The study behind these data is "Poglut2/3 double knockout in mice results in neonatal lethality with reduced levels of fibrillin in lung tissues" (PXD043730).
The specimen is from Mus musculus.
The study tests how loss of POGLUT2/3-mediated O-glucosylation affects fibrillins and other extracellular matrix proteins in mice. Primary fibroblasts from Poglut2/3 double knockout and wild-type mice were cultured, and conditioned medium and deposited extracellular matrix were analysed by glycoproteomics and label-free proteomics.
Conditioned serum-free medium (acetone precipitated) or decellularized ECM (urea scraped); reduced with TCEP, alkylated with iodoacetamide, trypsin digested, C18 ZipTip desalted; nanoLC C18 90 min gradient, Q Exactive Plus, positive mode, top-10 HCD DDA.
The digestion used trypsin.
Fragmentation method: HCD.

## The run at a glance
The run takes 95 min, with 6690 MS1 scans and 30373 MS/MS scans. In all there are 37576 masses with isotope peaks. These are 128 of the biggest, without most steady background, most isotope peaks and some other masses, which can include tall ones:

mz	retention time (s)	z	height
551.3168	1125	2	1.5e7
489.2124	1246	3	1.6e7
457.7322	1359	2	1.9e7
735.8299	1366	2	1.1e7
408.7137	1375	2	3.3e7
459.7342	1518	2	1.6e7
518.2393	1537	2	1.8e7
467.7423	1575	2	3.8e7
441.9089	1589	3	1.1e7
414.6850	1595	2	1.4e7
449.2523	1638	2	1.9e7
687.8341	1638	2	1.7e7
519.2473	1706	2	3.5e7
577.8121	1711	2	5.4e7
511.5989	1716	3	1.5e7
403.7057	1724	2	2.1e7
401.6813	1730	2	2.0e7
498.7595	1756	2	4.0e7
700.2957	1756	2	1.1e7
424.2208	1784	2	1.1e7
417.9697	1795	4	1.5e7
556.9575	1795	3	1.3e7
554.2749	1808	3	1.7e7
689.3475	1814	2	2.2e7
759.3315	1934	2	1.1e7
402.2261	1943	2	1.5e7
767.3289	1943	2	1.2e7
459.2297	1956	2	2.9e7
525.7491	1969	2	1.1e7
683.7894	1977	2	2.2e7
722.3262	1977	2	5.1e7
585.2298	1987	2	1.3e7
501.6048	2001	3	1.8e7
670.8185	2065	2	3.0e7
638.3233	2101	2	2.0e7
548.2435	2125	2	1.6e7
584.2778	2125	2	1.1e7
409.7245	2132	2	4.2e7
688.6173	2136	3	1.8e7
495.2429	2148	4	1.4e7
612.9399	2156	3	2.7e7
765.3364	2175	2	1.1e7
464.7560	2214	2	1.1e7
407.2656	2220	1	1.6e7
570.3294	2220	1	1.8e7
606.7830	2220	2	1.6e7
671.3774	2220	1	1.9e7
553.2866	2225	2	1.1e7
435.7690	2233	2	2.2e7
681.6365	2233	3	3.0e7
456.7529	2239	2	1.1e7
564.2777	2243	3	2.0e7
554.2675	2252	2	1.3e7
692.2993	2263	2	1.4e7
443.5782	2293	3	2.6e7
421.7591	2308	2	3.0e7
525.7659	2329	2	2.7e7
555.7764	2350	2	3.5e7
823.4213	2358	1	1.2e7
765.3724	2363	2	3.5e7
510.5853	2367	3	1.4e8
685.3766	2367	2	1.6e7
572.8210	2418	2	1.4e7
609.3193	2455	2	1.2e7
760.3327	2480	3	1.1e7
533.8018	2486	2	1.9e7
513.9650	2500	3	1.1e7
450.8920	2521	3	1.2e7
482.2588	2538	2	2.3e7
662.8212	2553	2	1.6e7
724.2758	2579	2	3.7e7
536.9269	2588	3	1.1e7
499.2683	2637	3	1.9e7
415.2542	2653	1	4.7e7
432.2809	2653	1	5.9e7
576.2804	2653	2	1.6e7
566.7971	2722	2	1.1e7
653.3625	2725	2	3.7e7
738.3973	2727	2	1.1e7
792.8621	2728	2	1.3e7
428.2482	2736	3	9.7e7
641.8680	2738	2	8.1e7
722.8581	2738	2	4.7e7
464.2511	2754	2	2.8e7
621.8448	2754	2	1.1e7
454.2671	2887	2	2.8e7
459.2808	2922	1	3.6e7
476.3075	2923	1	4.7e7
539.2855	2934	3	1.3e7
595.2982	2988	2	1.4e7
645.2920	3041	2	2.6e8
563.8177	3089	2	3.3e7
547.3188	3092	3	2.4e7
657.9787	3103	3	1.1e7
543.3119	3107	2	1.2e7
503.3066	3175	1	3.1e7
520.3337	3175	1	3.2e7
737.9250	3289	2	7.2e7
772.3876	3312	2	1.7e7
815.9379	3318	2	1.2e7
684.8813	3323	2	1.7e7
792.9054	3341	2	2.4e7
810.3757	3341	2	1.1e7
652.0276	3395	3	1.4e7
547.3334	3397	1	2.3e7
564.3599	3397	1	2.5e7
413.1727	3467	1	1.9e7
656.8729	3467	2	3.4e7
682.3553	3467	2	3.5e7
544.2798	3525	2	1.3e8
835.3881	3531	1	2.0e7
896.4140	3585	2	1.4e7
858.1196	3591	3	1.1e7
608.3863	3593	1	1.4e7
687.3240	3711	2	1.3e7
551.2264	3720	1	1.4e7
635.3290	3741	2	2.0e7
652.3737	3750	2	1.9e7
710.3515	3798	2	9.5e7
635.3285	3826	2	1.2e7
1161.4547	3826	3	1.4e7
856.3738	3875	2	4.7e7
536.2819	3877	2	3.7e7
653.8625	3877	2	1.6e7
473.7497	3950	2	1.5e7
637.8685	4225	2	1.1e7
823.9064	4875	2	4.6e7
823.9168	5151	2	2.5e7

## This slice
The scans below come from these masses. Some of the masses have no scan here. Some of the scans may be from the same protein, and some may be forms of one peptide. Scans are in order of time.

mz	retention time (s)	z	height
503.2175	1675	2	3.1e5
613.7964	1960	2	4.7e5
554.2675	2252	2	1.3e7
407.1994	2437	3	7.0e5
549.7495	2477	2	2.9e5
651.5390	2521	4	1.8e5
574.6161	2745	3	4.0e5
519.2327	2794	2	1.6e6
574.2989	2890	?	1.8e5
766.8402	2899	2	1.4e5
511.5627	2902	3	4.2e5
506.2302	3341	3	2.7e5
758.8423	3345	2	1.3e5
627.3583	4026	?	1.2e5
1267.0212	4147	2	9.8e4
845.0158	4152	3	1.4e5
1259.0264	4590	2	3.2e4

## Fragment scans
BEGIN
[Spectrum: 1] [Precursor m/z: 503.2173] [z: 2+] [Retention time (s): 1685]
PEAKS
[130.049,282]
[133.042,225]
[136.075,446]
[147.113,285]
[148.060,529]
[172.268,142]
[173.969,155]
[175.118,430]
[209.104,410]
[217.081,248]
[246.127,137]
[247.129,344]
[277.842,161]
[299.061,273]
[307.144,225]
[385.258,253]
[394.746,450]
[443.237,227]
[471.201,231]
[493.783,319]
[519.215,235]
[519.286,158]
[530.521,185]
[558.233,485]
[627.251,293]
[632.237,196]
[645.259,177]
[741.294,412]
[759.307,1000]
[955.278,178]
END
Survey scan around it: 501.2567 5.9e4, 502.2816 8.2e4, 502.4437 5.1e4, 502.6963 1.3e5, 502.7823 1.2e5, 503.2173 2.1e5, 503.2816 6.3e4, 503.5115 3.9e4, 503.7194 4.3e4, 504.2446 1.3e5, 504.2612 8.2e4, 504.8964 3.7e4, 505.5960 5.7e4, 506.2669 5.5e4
Fragment assignments: y1-H2O (130.049) | y1 (148.060) | b2 (209.104) | y2 (247.129) | b4 (471.201) | b5 (558.233) | b6-H2O (627.251) | b6 (645.259) | b7-H2O (741.294) | b7 (759.307)
ID: HAFDSSNVE - 99%

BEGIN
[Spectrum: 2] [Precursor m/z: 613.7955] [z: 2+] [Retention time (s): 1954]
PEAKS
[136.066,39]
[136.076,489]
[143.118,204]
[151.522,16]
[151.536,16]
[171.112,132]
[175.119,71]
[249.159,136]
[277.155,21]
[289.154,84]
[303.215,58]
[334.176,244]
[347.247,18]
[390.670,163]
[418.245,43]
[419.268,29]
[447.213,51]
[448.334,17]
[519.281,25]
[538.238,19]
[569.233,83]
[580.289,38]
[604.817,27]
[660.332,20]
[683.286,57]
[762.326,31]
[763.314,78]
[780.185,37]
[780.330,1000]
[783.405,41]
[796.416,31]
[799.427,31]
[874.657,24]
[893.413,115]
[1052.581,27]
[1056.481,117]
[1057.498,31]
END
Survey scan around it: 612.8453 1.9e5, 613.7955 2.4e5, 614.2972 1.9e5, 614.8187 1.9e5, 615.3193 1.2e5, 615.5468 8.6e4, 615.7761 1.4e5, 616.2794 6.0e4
Fragment assignments: Y immonium (136.076) | a2 (143.118) | b2 (171.112) | int YL-CO (249.159) | int YL (277.155) | y2 (303.215) | b3 (334.176) | y6 2+ (390.670) | y3 (418.245) | y7 2+ (447.213) | y4 (569.233) | y5 (683.286) | y6-H2O (762.326) | y6-NH3 (763.314) | y6 (780.330) | y7 (893.413) | y8 (1056.481)
ID: AVYLPNC[Trioxidation]DRK - 90%

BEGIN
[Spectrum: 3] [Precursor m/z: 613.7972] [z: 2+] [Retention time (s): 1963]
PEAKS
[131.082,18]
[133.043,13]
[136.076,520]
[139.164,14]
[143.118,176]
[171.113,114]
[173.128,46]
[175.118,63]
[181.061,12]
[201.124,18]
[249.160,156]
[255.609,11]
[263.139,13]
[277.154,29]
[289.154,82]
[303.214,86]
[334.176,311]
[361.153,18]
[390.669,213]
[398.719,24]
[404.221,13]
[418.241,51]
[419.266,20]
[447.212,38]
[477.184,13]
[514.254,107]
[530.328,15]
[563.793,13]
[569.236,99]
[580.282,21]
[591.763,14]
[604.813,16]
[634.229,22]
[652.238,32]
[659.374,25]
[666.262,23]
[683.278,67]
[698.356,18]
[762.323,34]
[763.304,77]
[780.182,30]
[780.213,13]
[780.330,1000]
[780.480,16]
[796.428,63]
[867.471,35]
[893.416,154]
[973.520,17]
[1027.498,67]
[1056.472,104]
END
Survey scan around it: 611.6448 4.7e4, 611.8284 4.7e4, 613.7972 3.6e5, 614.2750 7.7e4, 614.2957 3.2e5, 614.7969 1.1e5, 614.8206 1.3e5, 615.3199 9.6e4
The same precursor as scan 2 and at about the same time. The peaks in common include scan 2's y3, y4, y5, y6, y6 2+, y7, y7 2+ and y8.
Fragment assignments: Y immonium (136.076) | a2 (143.118) | b2 (171.113) | int YL-CO (249.160) | int VY (263.139) | int YL (277.154) | y2 (303.214) | b3 (334.176) | y6 2+ (390.669) | y3 (418.241) | y7 2+ (447.212) | y4 (569.236) | int PNC[Trioxidation]DR (634.229) | y5 (683.278) | y6-H2O (762.323) | y6-NH3 (763.304) | y6 (780.330) | y7 (893.416) | y8 (1056.472)
ID: AVYLPNC[Trioxidation]DRK - 90%

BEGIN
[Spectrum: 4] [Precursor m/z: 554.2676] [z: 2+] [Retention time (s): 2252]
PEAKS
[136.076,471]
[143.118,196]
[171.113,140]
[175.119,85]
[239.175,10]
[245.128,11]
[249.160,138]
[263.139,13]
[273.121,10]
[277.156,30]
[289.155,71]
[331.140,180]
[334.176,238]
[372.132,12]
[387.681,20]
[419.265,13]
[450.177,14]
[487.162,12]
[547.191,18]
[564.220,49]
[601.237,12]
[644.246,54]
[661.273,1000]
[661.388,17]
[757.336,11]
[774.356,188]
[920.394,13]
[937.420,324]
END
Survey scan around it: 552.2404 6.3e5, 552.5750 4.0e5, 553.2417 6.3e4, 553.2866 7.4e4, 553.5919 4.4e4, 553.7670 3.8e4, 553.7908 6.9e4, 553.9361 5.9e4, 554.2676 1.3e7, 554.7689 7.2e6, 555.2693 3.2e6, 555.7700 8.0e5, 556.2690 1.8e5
Relative to scan 2, the neutral mass is about 119.06 Da lighter. Shared peaks include that scan's b2 and b3. Shifted by that mass, divided by the ion's charge: that scan's y4 to 450.177 (y3 here), y5 to 564.220 (y4 here), y6 to 661.273 (y5 here), y6 2+ to 331.140 (y5 2+ here), y7 to 774.356 (y6 here).
Fragment assignments: Y immonium (136.076) | a2 (143.118) | b2 (171.113) | y1 (175.119) | int YL-CO (249.160) | int VY (263.139) | y2-NH3 (273.121) | int YL (277.156) | y5 2+ (331.140) | b3 (334.176) | int PNC[Carbamidomethyl] (372.132) | y6 2+ (387.681) | y3 (450.177) | int PNC[Carbamidomethyl]D (487.162) | y4-NH3 (547.191) | y4 (564.220) | y5-NH3 (644.246) | y5 (661.273) | y6-NH3 (757.336) | y6 (774.356) | y7-NH3 (920.394) | y7 (937.420)
ID: AVYLPNC[Carbamidomethyl]DR - 99%

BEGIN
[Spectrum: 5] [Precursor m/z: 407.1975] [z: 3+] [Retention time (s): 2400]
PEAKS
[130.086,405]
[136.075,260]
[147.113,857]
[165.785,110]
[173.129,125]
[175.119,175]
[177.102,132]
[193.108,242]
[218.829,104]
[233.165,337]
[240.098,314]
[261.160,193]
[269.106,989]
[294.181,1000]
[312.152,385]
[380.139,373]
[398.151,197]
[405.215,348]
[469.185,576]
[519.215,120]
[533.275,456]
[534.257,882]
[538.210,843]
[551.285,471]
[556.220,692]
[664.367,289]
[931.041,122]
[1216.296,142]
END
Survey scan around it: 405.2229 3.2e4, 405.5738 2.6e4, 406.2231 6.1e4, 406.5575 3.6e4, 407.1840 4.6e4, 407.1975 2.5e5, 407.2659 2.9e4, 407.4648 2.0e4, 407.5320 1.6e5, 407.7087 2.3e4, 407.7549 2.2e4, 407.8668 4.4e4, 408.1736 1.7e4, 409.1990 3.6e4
Fragment assignments: y1-NH3 (130.086) | y1 (147.113) | b2 (269.106) | y2 (294.181) | b3-H2O (380.139) | b3 (398.151) | y3-H2O (405.215) | b4 (469.185) | y4-H2O (533.275) | y4-NH3 (534.257) | b5-H2O (538.210) | y4 (551.285) | b5 (556.220) | y5 (664.367)
ID: HMEASLQEFK - 99%

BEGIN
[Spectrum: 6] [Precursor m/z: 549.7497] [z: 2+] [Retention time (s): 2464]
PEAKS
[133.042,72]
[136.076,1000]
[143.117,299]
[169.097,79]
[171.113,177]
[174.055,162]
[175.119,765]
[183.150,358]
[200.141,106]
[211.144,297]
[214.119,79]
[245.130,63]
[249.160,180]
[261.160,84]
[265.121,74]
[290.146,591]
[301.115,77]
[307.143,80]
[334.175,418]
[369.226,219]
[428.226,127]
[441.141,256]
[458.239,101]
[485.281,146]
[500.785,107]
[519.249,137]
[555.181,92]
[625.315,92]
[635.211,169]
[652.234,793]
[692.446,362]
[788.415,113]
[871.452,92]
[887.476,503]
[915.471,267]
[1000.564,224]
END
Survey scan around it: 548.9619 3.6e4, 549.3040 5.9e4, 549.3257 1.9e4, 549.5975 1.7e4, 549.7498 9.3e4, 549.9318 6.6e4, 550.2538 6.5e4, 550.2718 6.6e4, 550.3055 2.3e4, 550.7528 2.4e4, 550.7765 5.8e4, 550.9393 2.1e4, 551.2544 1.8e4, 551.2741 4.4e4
Against scan 4, this peptide measures about 9.04 Da lighter. Shared peaks include scan 4's b2, b3 and y1. Shifted by that mass: that scan's y3 to 441.141, y4 to 555.181, y5 to 652.234.
Fragment assignments: Y immonium (136.076) | a2 (143.117) | b2 (171.113) | y1 (175.119) | int LP-CO (183.150) | int LP (211.144) | y2 (290.146) | b3 (334.175) | y3 (441.141) | y4 (555.181) | y5-NH3 (635.211) | y5 (652.234)
ID: AVYLPNC[Trioxidation]DR - 90%

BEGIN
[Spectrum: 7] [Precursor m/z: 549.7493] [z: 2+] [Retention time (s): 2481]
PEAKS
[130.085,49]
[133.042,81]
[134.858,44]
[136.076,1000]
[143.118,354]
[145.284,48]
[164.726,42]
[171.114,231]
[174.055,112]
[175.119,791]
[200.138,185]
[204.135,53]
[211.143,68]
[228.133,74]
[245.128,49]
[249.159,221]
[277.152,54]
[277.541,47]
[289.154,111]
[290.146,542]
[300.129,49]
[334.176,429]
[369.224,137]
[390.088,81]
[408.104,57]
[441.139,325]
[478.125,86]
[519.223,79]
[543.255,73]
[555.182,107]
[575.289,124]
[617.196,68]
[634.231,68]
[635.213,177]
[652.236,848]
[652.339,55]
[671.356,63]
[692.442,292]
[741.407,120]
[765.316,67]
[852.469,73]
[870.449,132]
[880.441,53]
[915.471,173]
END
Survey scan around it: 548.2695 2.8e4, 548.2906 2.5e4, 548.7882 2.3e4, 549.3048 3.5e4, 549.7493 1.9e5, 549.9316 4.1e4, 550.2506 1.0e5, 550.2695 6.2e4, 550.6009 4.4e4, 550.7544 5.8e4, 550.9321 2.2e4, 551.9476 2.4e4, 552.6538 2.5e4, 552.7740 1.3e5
Same precursor as scan 6 and at about the same time. Shared peaks include that scan's b2, b3, y1, y2, y3, y4 and y5.
Fragment assignments: Y immonium (136.076) | a2 (143.118) | b2 (171.114) | y1 (175.119) | int LP (211.143) | int YL-CO (249.159) | int YL (277.152) | y2 (290.146) | b3 (334.176) | y3 (441.139) | int PNC[Trioxidation]D (478.125) | y4 (555.182) | y5-H2O (634.231) | y5-NH3 (635.213) | y5 (652.236) | y6 (765.316)
ID: AVYLPNC[Trioxidation]DR - 90%

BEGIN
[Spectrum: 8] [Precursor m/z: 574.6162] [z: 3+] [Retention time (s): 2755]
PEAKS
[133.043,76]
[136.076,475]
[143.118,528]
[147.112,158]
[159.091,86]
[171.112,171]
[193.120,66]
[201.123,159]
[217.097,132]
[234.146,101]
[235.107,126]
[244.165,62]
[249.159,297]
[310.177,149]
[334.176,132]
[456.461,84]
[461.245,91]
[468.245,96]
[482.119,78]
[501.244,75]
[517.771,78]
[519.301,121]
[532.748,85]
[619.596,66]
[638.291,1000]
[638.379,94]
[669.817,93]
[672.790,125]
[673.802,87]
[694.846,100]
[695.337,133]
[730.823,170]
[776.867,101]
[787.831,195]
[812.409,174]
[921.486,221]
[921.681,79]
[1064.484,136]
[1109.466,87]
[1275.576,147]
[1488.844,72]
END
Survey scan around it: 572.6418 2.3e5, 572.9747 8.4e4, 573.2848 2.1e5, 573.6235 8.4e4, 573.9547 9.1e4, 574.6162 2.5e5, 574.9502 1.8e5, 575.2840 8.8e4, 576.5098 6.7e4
Fragment assignments: Y immonium (136.076) | a2 (143.118) | y1 (147.112) | b2 (171.112) | y2 (310.177) | b3 (334.176) | y8 2+ (532.748) | y10 2+ (638.291) | y8 (1064.484) | y10 (1275.576)
ID: AVYLPNC[Trioxidation]DRKGFYK - 35%

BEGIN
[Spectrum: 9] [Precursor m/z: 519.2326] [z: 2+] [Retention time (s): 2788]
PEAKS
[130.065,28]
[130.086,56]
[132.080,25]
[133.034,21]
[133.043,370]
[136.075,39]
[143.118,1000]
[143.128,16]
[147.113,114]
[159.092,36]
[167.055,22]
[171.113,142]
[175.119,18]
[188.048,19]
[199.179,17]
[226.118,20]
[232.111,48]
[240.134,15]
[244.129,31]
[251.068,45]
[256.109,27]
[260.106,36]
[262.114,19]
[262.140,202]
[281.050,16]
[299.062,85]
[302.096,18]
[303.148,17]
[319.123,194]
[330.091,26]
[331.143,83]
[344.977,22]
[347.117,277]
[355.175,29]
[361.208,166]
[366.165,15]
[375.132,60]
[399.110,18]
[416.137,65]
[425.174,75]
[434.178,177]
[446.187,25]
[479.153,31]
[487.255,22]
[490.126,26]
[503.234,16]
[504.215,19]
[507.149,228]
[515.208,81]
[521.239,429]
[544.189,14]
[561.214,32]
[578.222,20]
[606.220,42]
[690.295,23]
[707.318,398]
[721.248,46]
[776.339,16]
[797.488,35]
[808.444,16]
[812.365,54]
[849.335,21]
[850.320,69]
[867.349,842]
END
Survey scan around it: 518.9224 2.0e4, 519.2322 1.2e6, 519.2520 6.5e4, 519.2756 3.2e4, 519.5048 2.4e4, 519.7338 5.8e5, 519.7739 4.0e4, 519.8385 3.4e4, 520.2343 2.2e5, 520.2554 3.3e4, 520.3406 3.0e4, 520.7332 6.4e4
Fragment assignments: y1-NH3 (130.086) | C(cam) immonium (133.043) | a2 (143.118) | y1 (147.113) | W immonium (159.092) | b2 (171.113) | int C[Carbamidomethyl]V-CO (232.111) | y2-H2O (244.129) | int C[Carbamidomethyl]V (260.106) | y2 (262.140) | a3 (303.148) | int C[Carbamidomethyl]W-CO (319.123) | b3 (331.143) | int C[Carbamidomethyl]W (347.117) | y3 (361.208) | int C[Carbamidomethyl]VD (375.132) | y6-H2O 2+ (425.174) | y6 2+ (434.178) | int WC[Carbamidomethyl]V (446.187) | y4-NH3 (504.215) | int C[Carbamidomethyl]WC[Carbamidomethyl] (507.149) | y4 (521.239) | int WC[Carbamidomethyl]VD (561.214) | int C[Carbamidomethyl]WC[Carbamidomethyl]V (606.220) | y5-NH3 (690.295) | y5 (707.318) | y6-H2O (849.335) | y6-NH3 (850.320) | y6 (867.349)
ID: GIC[Carbamidomethyl]WC[Carbamidomethyl]VDK - 99%

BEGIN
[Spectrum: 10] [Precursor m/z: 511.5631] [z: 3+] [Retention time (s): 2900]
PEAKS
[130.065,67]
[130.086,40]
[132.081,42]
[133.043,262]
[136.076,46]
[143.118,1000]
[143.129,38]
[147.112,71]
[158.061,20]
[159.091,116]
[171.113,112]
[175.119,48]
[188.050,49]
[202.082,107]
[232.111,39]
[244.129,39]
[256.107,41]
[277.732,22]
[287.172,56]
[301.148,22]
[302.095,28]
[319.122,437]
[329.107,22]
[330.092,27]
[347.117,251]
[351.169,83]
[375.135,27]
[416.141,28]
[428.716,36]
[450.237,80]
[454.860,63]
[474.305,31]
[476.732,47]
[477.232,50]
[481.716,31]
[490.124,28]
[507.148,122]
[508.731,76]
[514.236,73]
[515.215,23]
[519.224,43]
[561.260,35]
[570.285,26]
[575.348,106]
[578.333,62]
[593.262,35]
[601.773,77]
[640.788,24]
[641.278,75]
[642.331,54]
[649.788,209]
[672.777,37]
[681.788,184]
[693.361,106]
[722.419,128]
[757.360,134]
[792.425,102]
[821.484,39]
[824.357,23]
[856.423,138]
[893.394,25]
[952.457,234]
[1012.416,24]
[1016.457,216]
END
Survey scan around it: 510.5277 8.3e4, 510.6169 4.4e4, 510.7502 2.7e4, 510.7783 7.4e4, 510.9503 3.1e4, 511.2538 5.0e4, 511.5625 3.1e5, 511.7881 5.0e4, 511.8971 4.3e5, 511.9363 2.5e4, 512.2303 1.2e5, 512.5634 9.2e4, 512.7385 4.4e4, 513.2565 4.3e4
Compared with scan 9, this peptide measures about 495.22 Da heavier. Shared peaks include scan 9's b2 and y1. Moved by the same mass, divided by the ion's charge: scan 9's y2 to 757.360 (y6 here), y3 to 856.423 (y7 here), y4 to 1016.457 (y8 here), y6 2+ to 681.788 (y10 2+ here).
Fragment assignments: y1-NH3 (130.086) | C(cam) immonium (133.043) | Y immonium (136.076) | a2 (143.118) | y1 (147.112) | W immonium (159.091) | b2 (171.113) | int DK (244.129) | y3-CH4SO (287.172) | int C[Carbamidomethyl]W-CO (319.122) | int C[Carbamidomethyl]W (347.117) | y3 (351.169) | int C[Carbamidomethyl]VD (375.135) | y7 2+ (428.716) | y4-CH4SO (450.237) | y10 3+ (454.860) | y8-CH4SO 2+ (476.732) | y8-CH4SO 2+ M+1 (477.232) | int C[Carbamidomethyl]WC[Carbamidomethyl] (507.148) | y8 2+ (508.731) | y4 (514.236) | y5-CH4SO (578.333) | y9-NH3 2+ (593.262) | y9 2+ (601.773) | y5 (642.331) | y10-CH4SO 2+ (649.788) | y10-H2O 2+ (672.777) | y10 2+ (681.788) | y6-CH4SO (693.361) | y6 (757.360) | y7-CH4SO (792.425) | y7 (856.423) | y8-CH4SO (952.457) | y8 (1016.457)
ID: GIC[Carbamidomethyl]WC[Carbamidomethyl]VDKYGM[Oxidation]K - 99%

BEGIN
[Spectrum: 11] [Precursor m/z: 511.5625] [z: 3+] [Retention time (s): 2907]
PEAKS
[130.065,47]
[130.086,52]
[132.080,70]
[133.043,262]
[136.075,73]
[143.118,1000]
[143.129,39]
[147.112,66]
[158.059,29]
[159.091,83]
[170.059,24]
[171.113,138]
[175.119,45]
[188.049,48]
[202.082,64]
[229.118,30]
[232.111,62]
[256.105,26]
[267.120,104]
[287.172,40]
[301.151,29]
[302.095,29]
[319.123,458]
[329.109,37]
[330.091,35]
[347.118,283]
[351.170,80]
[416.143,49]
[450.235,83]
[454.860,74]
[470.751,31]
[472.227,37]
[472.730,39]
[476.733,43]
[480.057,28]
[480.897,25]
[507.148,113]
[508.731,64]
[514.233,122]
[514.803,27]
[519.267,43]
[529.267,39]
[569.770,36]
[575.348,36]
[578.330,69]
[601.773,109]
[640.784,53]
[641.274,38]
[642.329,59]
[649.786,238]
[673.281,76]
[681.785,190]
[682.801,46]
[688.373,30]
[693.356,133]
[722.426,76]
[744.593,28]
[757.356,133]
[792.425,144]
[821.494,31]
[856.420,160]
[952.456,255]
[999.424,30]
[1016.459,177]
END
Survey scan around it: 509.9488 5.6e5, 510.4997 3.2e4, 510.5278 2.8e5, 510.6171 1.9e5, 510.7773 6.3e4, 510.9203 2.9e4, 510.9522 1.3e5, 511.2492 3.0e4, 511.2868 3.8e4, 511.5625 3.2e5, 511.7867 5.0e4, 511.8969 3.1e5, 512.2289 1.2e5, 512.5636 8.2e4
The same precursor as scan 10 and at about the same time. Recurring here: that scan's y5, y6, y7, y8, y8 2+, y9 2+, y10 2+ and y10 3+.
Fragment assignments: y1-NH3 (130.086) | C(cam) immonium (133.043) | Y immonium (136.075) | a2 (143.118) | y1 (147.112) | W immonium (159.091) | b2 (171.113) | y3-CH4SO (287.172) | int C[Carbamidomethyl]W-CO (319.123) | int C[Carbamidomethyl]W (347.118) | y3 (351.170) | y4-CH4SO (450.235) | y10 3+ (454.860) | y8-CH4SO 2+ (476.733) | int C[Carbamidomethyl]WC[Carbamidomethyl] (507.148) | y8 2+ (508.731) | y4 (514.233) | y9-CH4SO 2+ (569.770) | y5-CH4SO (578.330) | y9 2+ (601.773) | y5 (642.329) | y10-CH4SO 2+ (649.786) | y10 2+ (681.785) | y6-CH4SO (693.356) | y6 (757.356) | y7-CH4SO (792.425) | y7 (856.420) | y8-CH4SO (952.456) | y8-NH3 (999.424) | y8 (1016.459)
ID: GIC[Carbamidomethyl]WC[Carbamidomethyl]VDKYGM[Oxidation]K - 99%

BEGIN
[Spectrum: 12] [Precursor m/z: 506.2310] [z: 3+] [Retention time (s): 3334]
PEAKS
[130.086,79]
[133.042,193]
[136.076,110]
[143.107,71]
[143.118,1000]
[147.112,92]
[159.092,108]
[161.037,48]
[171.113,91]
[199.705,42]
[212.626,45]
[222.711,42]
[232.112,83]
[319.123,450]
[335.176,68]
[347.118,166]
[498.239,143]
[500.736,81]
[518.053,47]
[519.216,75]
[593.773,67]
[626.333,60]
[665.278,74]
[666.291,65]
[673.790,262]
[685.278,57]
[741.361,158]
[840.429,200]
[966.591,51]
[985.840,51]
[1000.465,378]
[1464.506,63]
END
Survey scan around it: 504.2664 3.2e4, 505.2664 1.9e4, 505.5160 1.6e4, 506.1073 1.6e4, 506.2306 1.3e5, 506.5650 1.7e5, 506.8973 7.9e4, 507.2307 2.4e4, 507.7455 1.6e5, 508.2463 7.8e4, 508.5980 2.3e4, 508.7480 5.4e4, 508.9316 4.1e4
Against scan 11, the neutral mass is about 15.99 Da lighter. Recurring here: that scan's b2 and y1. Shifted by that mass: that scan's y3 to 335.176, y4 to 498.239, y5 to 626.333, y6 to 741.361, y7 to 840.429.
Fragment assignments: y1-NH3 (130.086) | C(cam) immonium (133.042) | Y immonium (136.076) | a2 (143.118) | y1 (147.112) | W immonium (159.092) | b2 (171.113) | int C[Carbamidomethyl]W-CO (319.123) | y3 (335.176) | int C[Carbamidomethyl]W (347.118) | y4 (498.239) | y8 2+ (500.736) | y9 2+ (593.773) | y5 (626.333) | y10-NH3 2+ (665.278) | y10 2+ (673.790) | y6 (741.361) | y7 (840.429) | y8 (1000.465)
ID: GIC[Carbamidomethyl]WC[Carbamidomethyl]VDKYGMK - 99%

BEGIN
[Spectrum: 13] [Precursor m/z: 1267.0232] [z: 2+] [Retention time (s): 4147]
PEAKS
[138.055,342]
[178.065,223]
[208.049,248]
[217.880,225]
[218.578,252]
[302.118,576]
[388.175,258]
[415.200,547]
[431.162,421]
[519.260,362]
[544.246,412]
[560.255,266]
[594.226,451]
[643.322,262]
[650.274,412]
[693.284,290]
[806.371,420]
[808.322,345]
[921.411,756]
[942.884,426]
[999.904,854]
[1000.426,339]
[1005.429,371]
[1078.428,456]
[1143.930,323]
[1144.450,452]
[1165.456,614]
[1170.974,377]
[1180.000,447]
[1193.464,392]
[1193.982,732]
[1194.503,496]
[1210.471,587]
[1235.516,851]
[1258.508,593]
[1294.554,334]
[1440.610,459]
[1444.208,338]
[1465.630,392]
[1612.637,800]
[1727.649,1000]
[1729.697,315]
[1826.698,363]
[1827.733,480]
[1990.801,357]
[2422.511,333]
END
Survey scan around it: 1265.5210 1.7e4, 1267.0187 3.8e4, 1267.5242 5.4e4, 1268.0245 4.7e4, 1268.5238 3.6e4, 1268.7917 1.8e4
Fragment assignments: int PGM[Oxidation] (302.118) | b4 (415.200) | int PGM[Oxidation]E (431.162) | b5 (544.246) | int PGM[Oxidation]EY (594.226) | y6 (650.274) | b7 (806.371) | b8 (921.411) | b17 2+ (999.904) | y9 (1005.429) | b19-NH3 2+ (1078.428) | y10 (1165.456) | y21 2+ (1210.471) | prec-NH3 2+ (1258.508) | y12 (1440.610) | y14 (1612.637) | y15 (1727.649) | y16 (1826.698)
ID: LPGM[Oxidation]EYVDGDFQC[Carbamidomethyl]HAFDSSNVE - 98%

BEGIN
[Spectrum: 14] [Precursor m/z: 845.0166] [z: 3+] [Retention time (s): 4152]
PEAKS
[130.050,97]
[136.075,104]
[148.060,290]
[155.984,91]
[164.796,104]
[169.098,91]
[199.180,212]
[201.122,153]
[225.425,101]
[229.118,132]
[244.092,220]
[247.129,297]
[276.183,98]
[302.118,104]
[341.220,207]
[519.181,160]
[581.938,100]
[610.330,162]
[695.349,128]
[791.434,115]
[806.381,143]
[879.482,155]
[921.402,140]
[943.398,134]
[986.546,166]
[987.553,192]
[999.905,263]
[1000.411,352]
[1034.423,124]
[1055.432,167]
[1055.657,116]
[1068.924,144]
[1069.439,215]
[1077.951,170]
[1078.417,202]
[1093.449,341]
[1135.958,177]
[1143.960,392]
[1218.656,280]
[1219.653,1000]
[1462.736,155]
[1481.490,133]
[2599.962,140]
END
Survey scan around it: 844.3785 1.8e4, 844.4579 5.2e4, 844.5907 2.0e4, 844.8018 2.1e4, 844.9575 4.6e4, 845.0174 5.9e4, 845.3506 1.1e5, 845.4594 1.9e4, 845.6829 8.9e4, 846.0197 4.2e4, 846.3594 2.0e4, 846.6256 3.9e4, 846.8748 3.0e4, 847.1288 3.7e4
The same neutral mass as scan 13, in a different charge state and at about the same time. Recurring here: that scan's b7, b8 and b17 2+.
Fragment assignments: y1-H2O (130.050) | Y immonium (136.075) | y1 (148.060) | y2-H2O (229.118) | y2 (247.129) | int PGM[Oxidation] (302.118) | b7 (806.381) | b8 (921.402) | b17 2+ (999.905) | b17 2+ M+1 (1000.411) | b18-H2O 2+ (1034.423) | b19-NH3 2+ (1078.417) | b10 (1093.449) | b20 2+ (1143.960)
ID: LPGM[Oxidation]EYVDGDFQC[Carbamidomethyl]HAFDSSNVE - 90%

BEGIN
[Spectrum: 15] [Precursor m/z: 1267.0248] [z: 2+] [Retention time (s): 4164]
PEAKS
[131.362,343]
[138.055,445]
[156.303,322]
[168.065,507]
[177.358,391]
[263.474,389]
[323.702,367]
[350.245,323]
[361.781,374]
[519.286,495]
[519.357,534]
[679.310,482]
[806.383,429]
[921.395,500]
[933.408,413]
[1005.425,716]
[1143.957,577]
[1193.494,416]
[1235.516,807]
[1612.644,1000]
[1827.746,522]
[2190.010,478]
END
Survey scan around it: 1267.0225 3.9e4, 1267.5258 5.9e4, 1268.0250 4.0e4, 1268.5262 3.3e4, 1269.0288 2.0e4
Same precursor as scan 13 and at about the same time. Shared peaks include that scan's b7, b8, y9 and y14.
Fragment assignments: b7 (806.383) | b8 (921.395) | y9 (1005.425) | b20 2+ (1143.957) | b21 2+ (1193.494) | y14 (1612.644)
ID: LPGM[Oxidation]EYVDGDFQC[Carbamidomethyl]HAFDSSNVE - 60%

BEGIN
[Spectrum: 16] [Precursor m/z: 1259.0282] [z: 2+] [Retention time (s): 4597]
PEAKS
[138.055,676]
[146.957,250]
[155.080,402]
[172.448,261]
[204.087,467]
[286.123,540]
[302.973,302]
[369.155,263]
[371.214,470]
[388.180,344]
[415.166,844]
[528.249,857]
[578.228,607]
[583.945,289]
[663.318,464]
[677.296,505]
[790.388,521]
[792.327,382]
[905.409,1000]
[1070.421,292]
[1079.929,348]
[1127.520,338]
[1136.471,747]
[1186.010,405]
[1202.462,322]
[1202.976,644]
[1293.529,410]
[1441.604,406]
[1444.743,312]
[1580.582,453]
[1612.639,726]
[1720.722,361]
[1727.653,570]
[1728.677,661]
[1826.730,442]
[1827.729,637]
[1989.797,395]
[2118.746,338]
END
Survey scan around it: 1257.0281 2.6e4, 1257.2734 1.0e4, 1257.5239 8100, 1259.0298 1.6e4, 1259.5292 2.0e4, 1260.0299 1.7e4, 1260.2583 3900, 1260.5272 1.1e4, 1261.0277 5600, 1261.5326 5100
Relative to scan 13, the neutral mass is about 15.99 Da lighter. Shared peaks include scan 13's y14, y15 and y16. Moved by the same mass, divided by the ion's charge: that scan's b5 to 528.249, b7 to 790.388, b8 to 905.409, y21 2+ to 1202.462.
Fragment assignments: int PGM (286.123) | int SSNV (388.180) | int PGME (415.166) | b5 (528.249) | int PGMEY (578.228) | int PGMEYV (677.296) | b7 (790.388) | b8 (905.409) | b19-NH3 2+ (1070.421) | y21 2+ (1202.462) | y11 (1293.529) | y14 (1612.639) | b15 (1720.722) | y15 (1727.653) | y16 (1826.730) | y16 M+1 (1827.729) | y17 (1989.797)
ID: LPGMEYVDGDFQC[Carbamidomethyl]HAFDSSNVE - 90%

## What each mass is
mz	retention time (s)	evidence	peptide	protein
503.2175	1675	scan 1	HAFDSSNVE	Igfbp5
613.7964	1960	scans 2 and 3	AVYLPNC[Trioxidation]DRK	Igfbp5
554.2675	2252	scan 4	AVYLPNC[Carbamidomethyl]DR	Igfbp5
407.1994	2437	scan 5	HMEASLQEFK	Igfbp5
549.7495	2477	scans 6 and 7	AVYLPNC[Trioxidation]DR	Igfbp5
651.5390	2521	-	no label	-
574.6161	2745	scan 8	AVYLPNC[Trioxidation]DRKGFYK (only a guess)	Igfbp5, if the peptide is right
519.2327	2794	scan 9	GIC[Carbamidomethyl]WC[Carbamidomethyl]VDK	Igfbp5
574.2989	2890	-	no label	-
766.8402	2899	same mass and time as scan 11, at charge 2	GIC[Carbamidomethyl]WC[Carbamidomethyl]VDKYGM[Oxidation]K	Igfbp5
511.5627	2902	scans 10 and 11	GIC[Carbamidomethyl]WC[Carbamidomethyl]VDKYGM[Oxidation]K	Igfbp5
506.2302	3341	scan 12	GIC[Carbamidomethyl]WC[Carbamidomethyl]VDKYGMK	Igfbp5
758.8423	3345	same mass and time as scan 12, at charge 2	GIC[Carbamidomethyl]WC[Carbamidomethyl]VDKYGMK	Igfbp5
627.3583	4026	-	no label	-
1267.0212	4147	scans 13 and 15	LPGM[Oxidation]EYVDGDFQC[Carbamidomethyl]HAFDSSNVE	Igfbp5
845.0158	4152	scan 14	LPGM[Oxidation]EYVDGDFQC[Carbamidomethyl]HAFDSSNVE	Igfbp5
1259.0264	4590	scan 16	LPGMEYVDGDFQC[Carbamidomethyl]HAFDSSNVE	Igfbp5

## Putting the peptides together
- Scans 1, 2, 3, 4, 5, 6, 7, 9, 10, 11, 12, 13, 14 and 16: 7 peptides of Insulin-like growth factor-binding protein 5 (Igfbp5, Q07079). These scans cover residues 194-203, 212-221 and 238-271 of its 271 residues. Scans 8 and 15 may belong here too.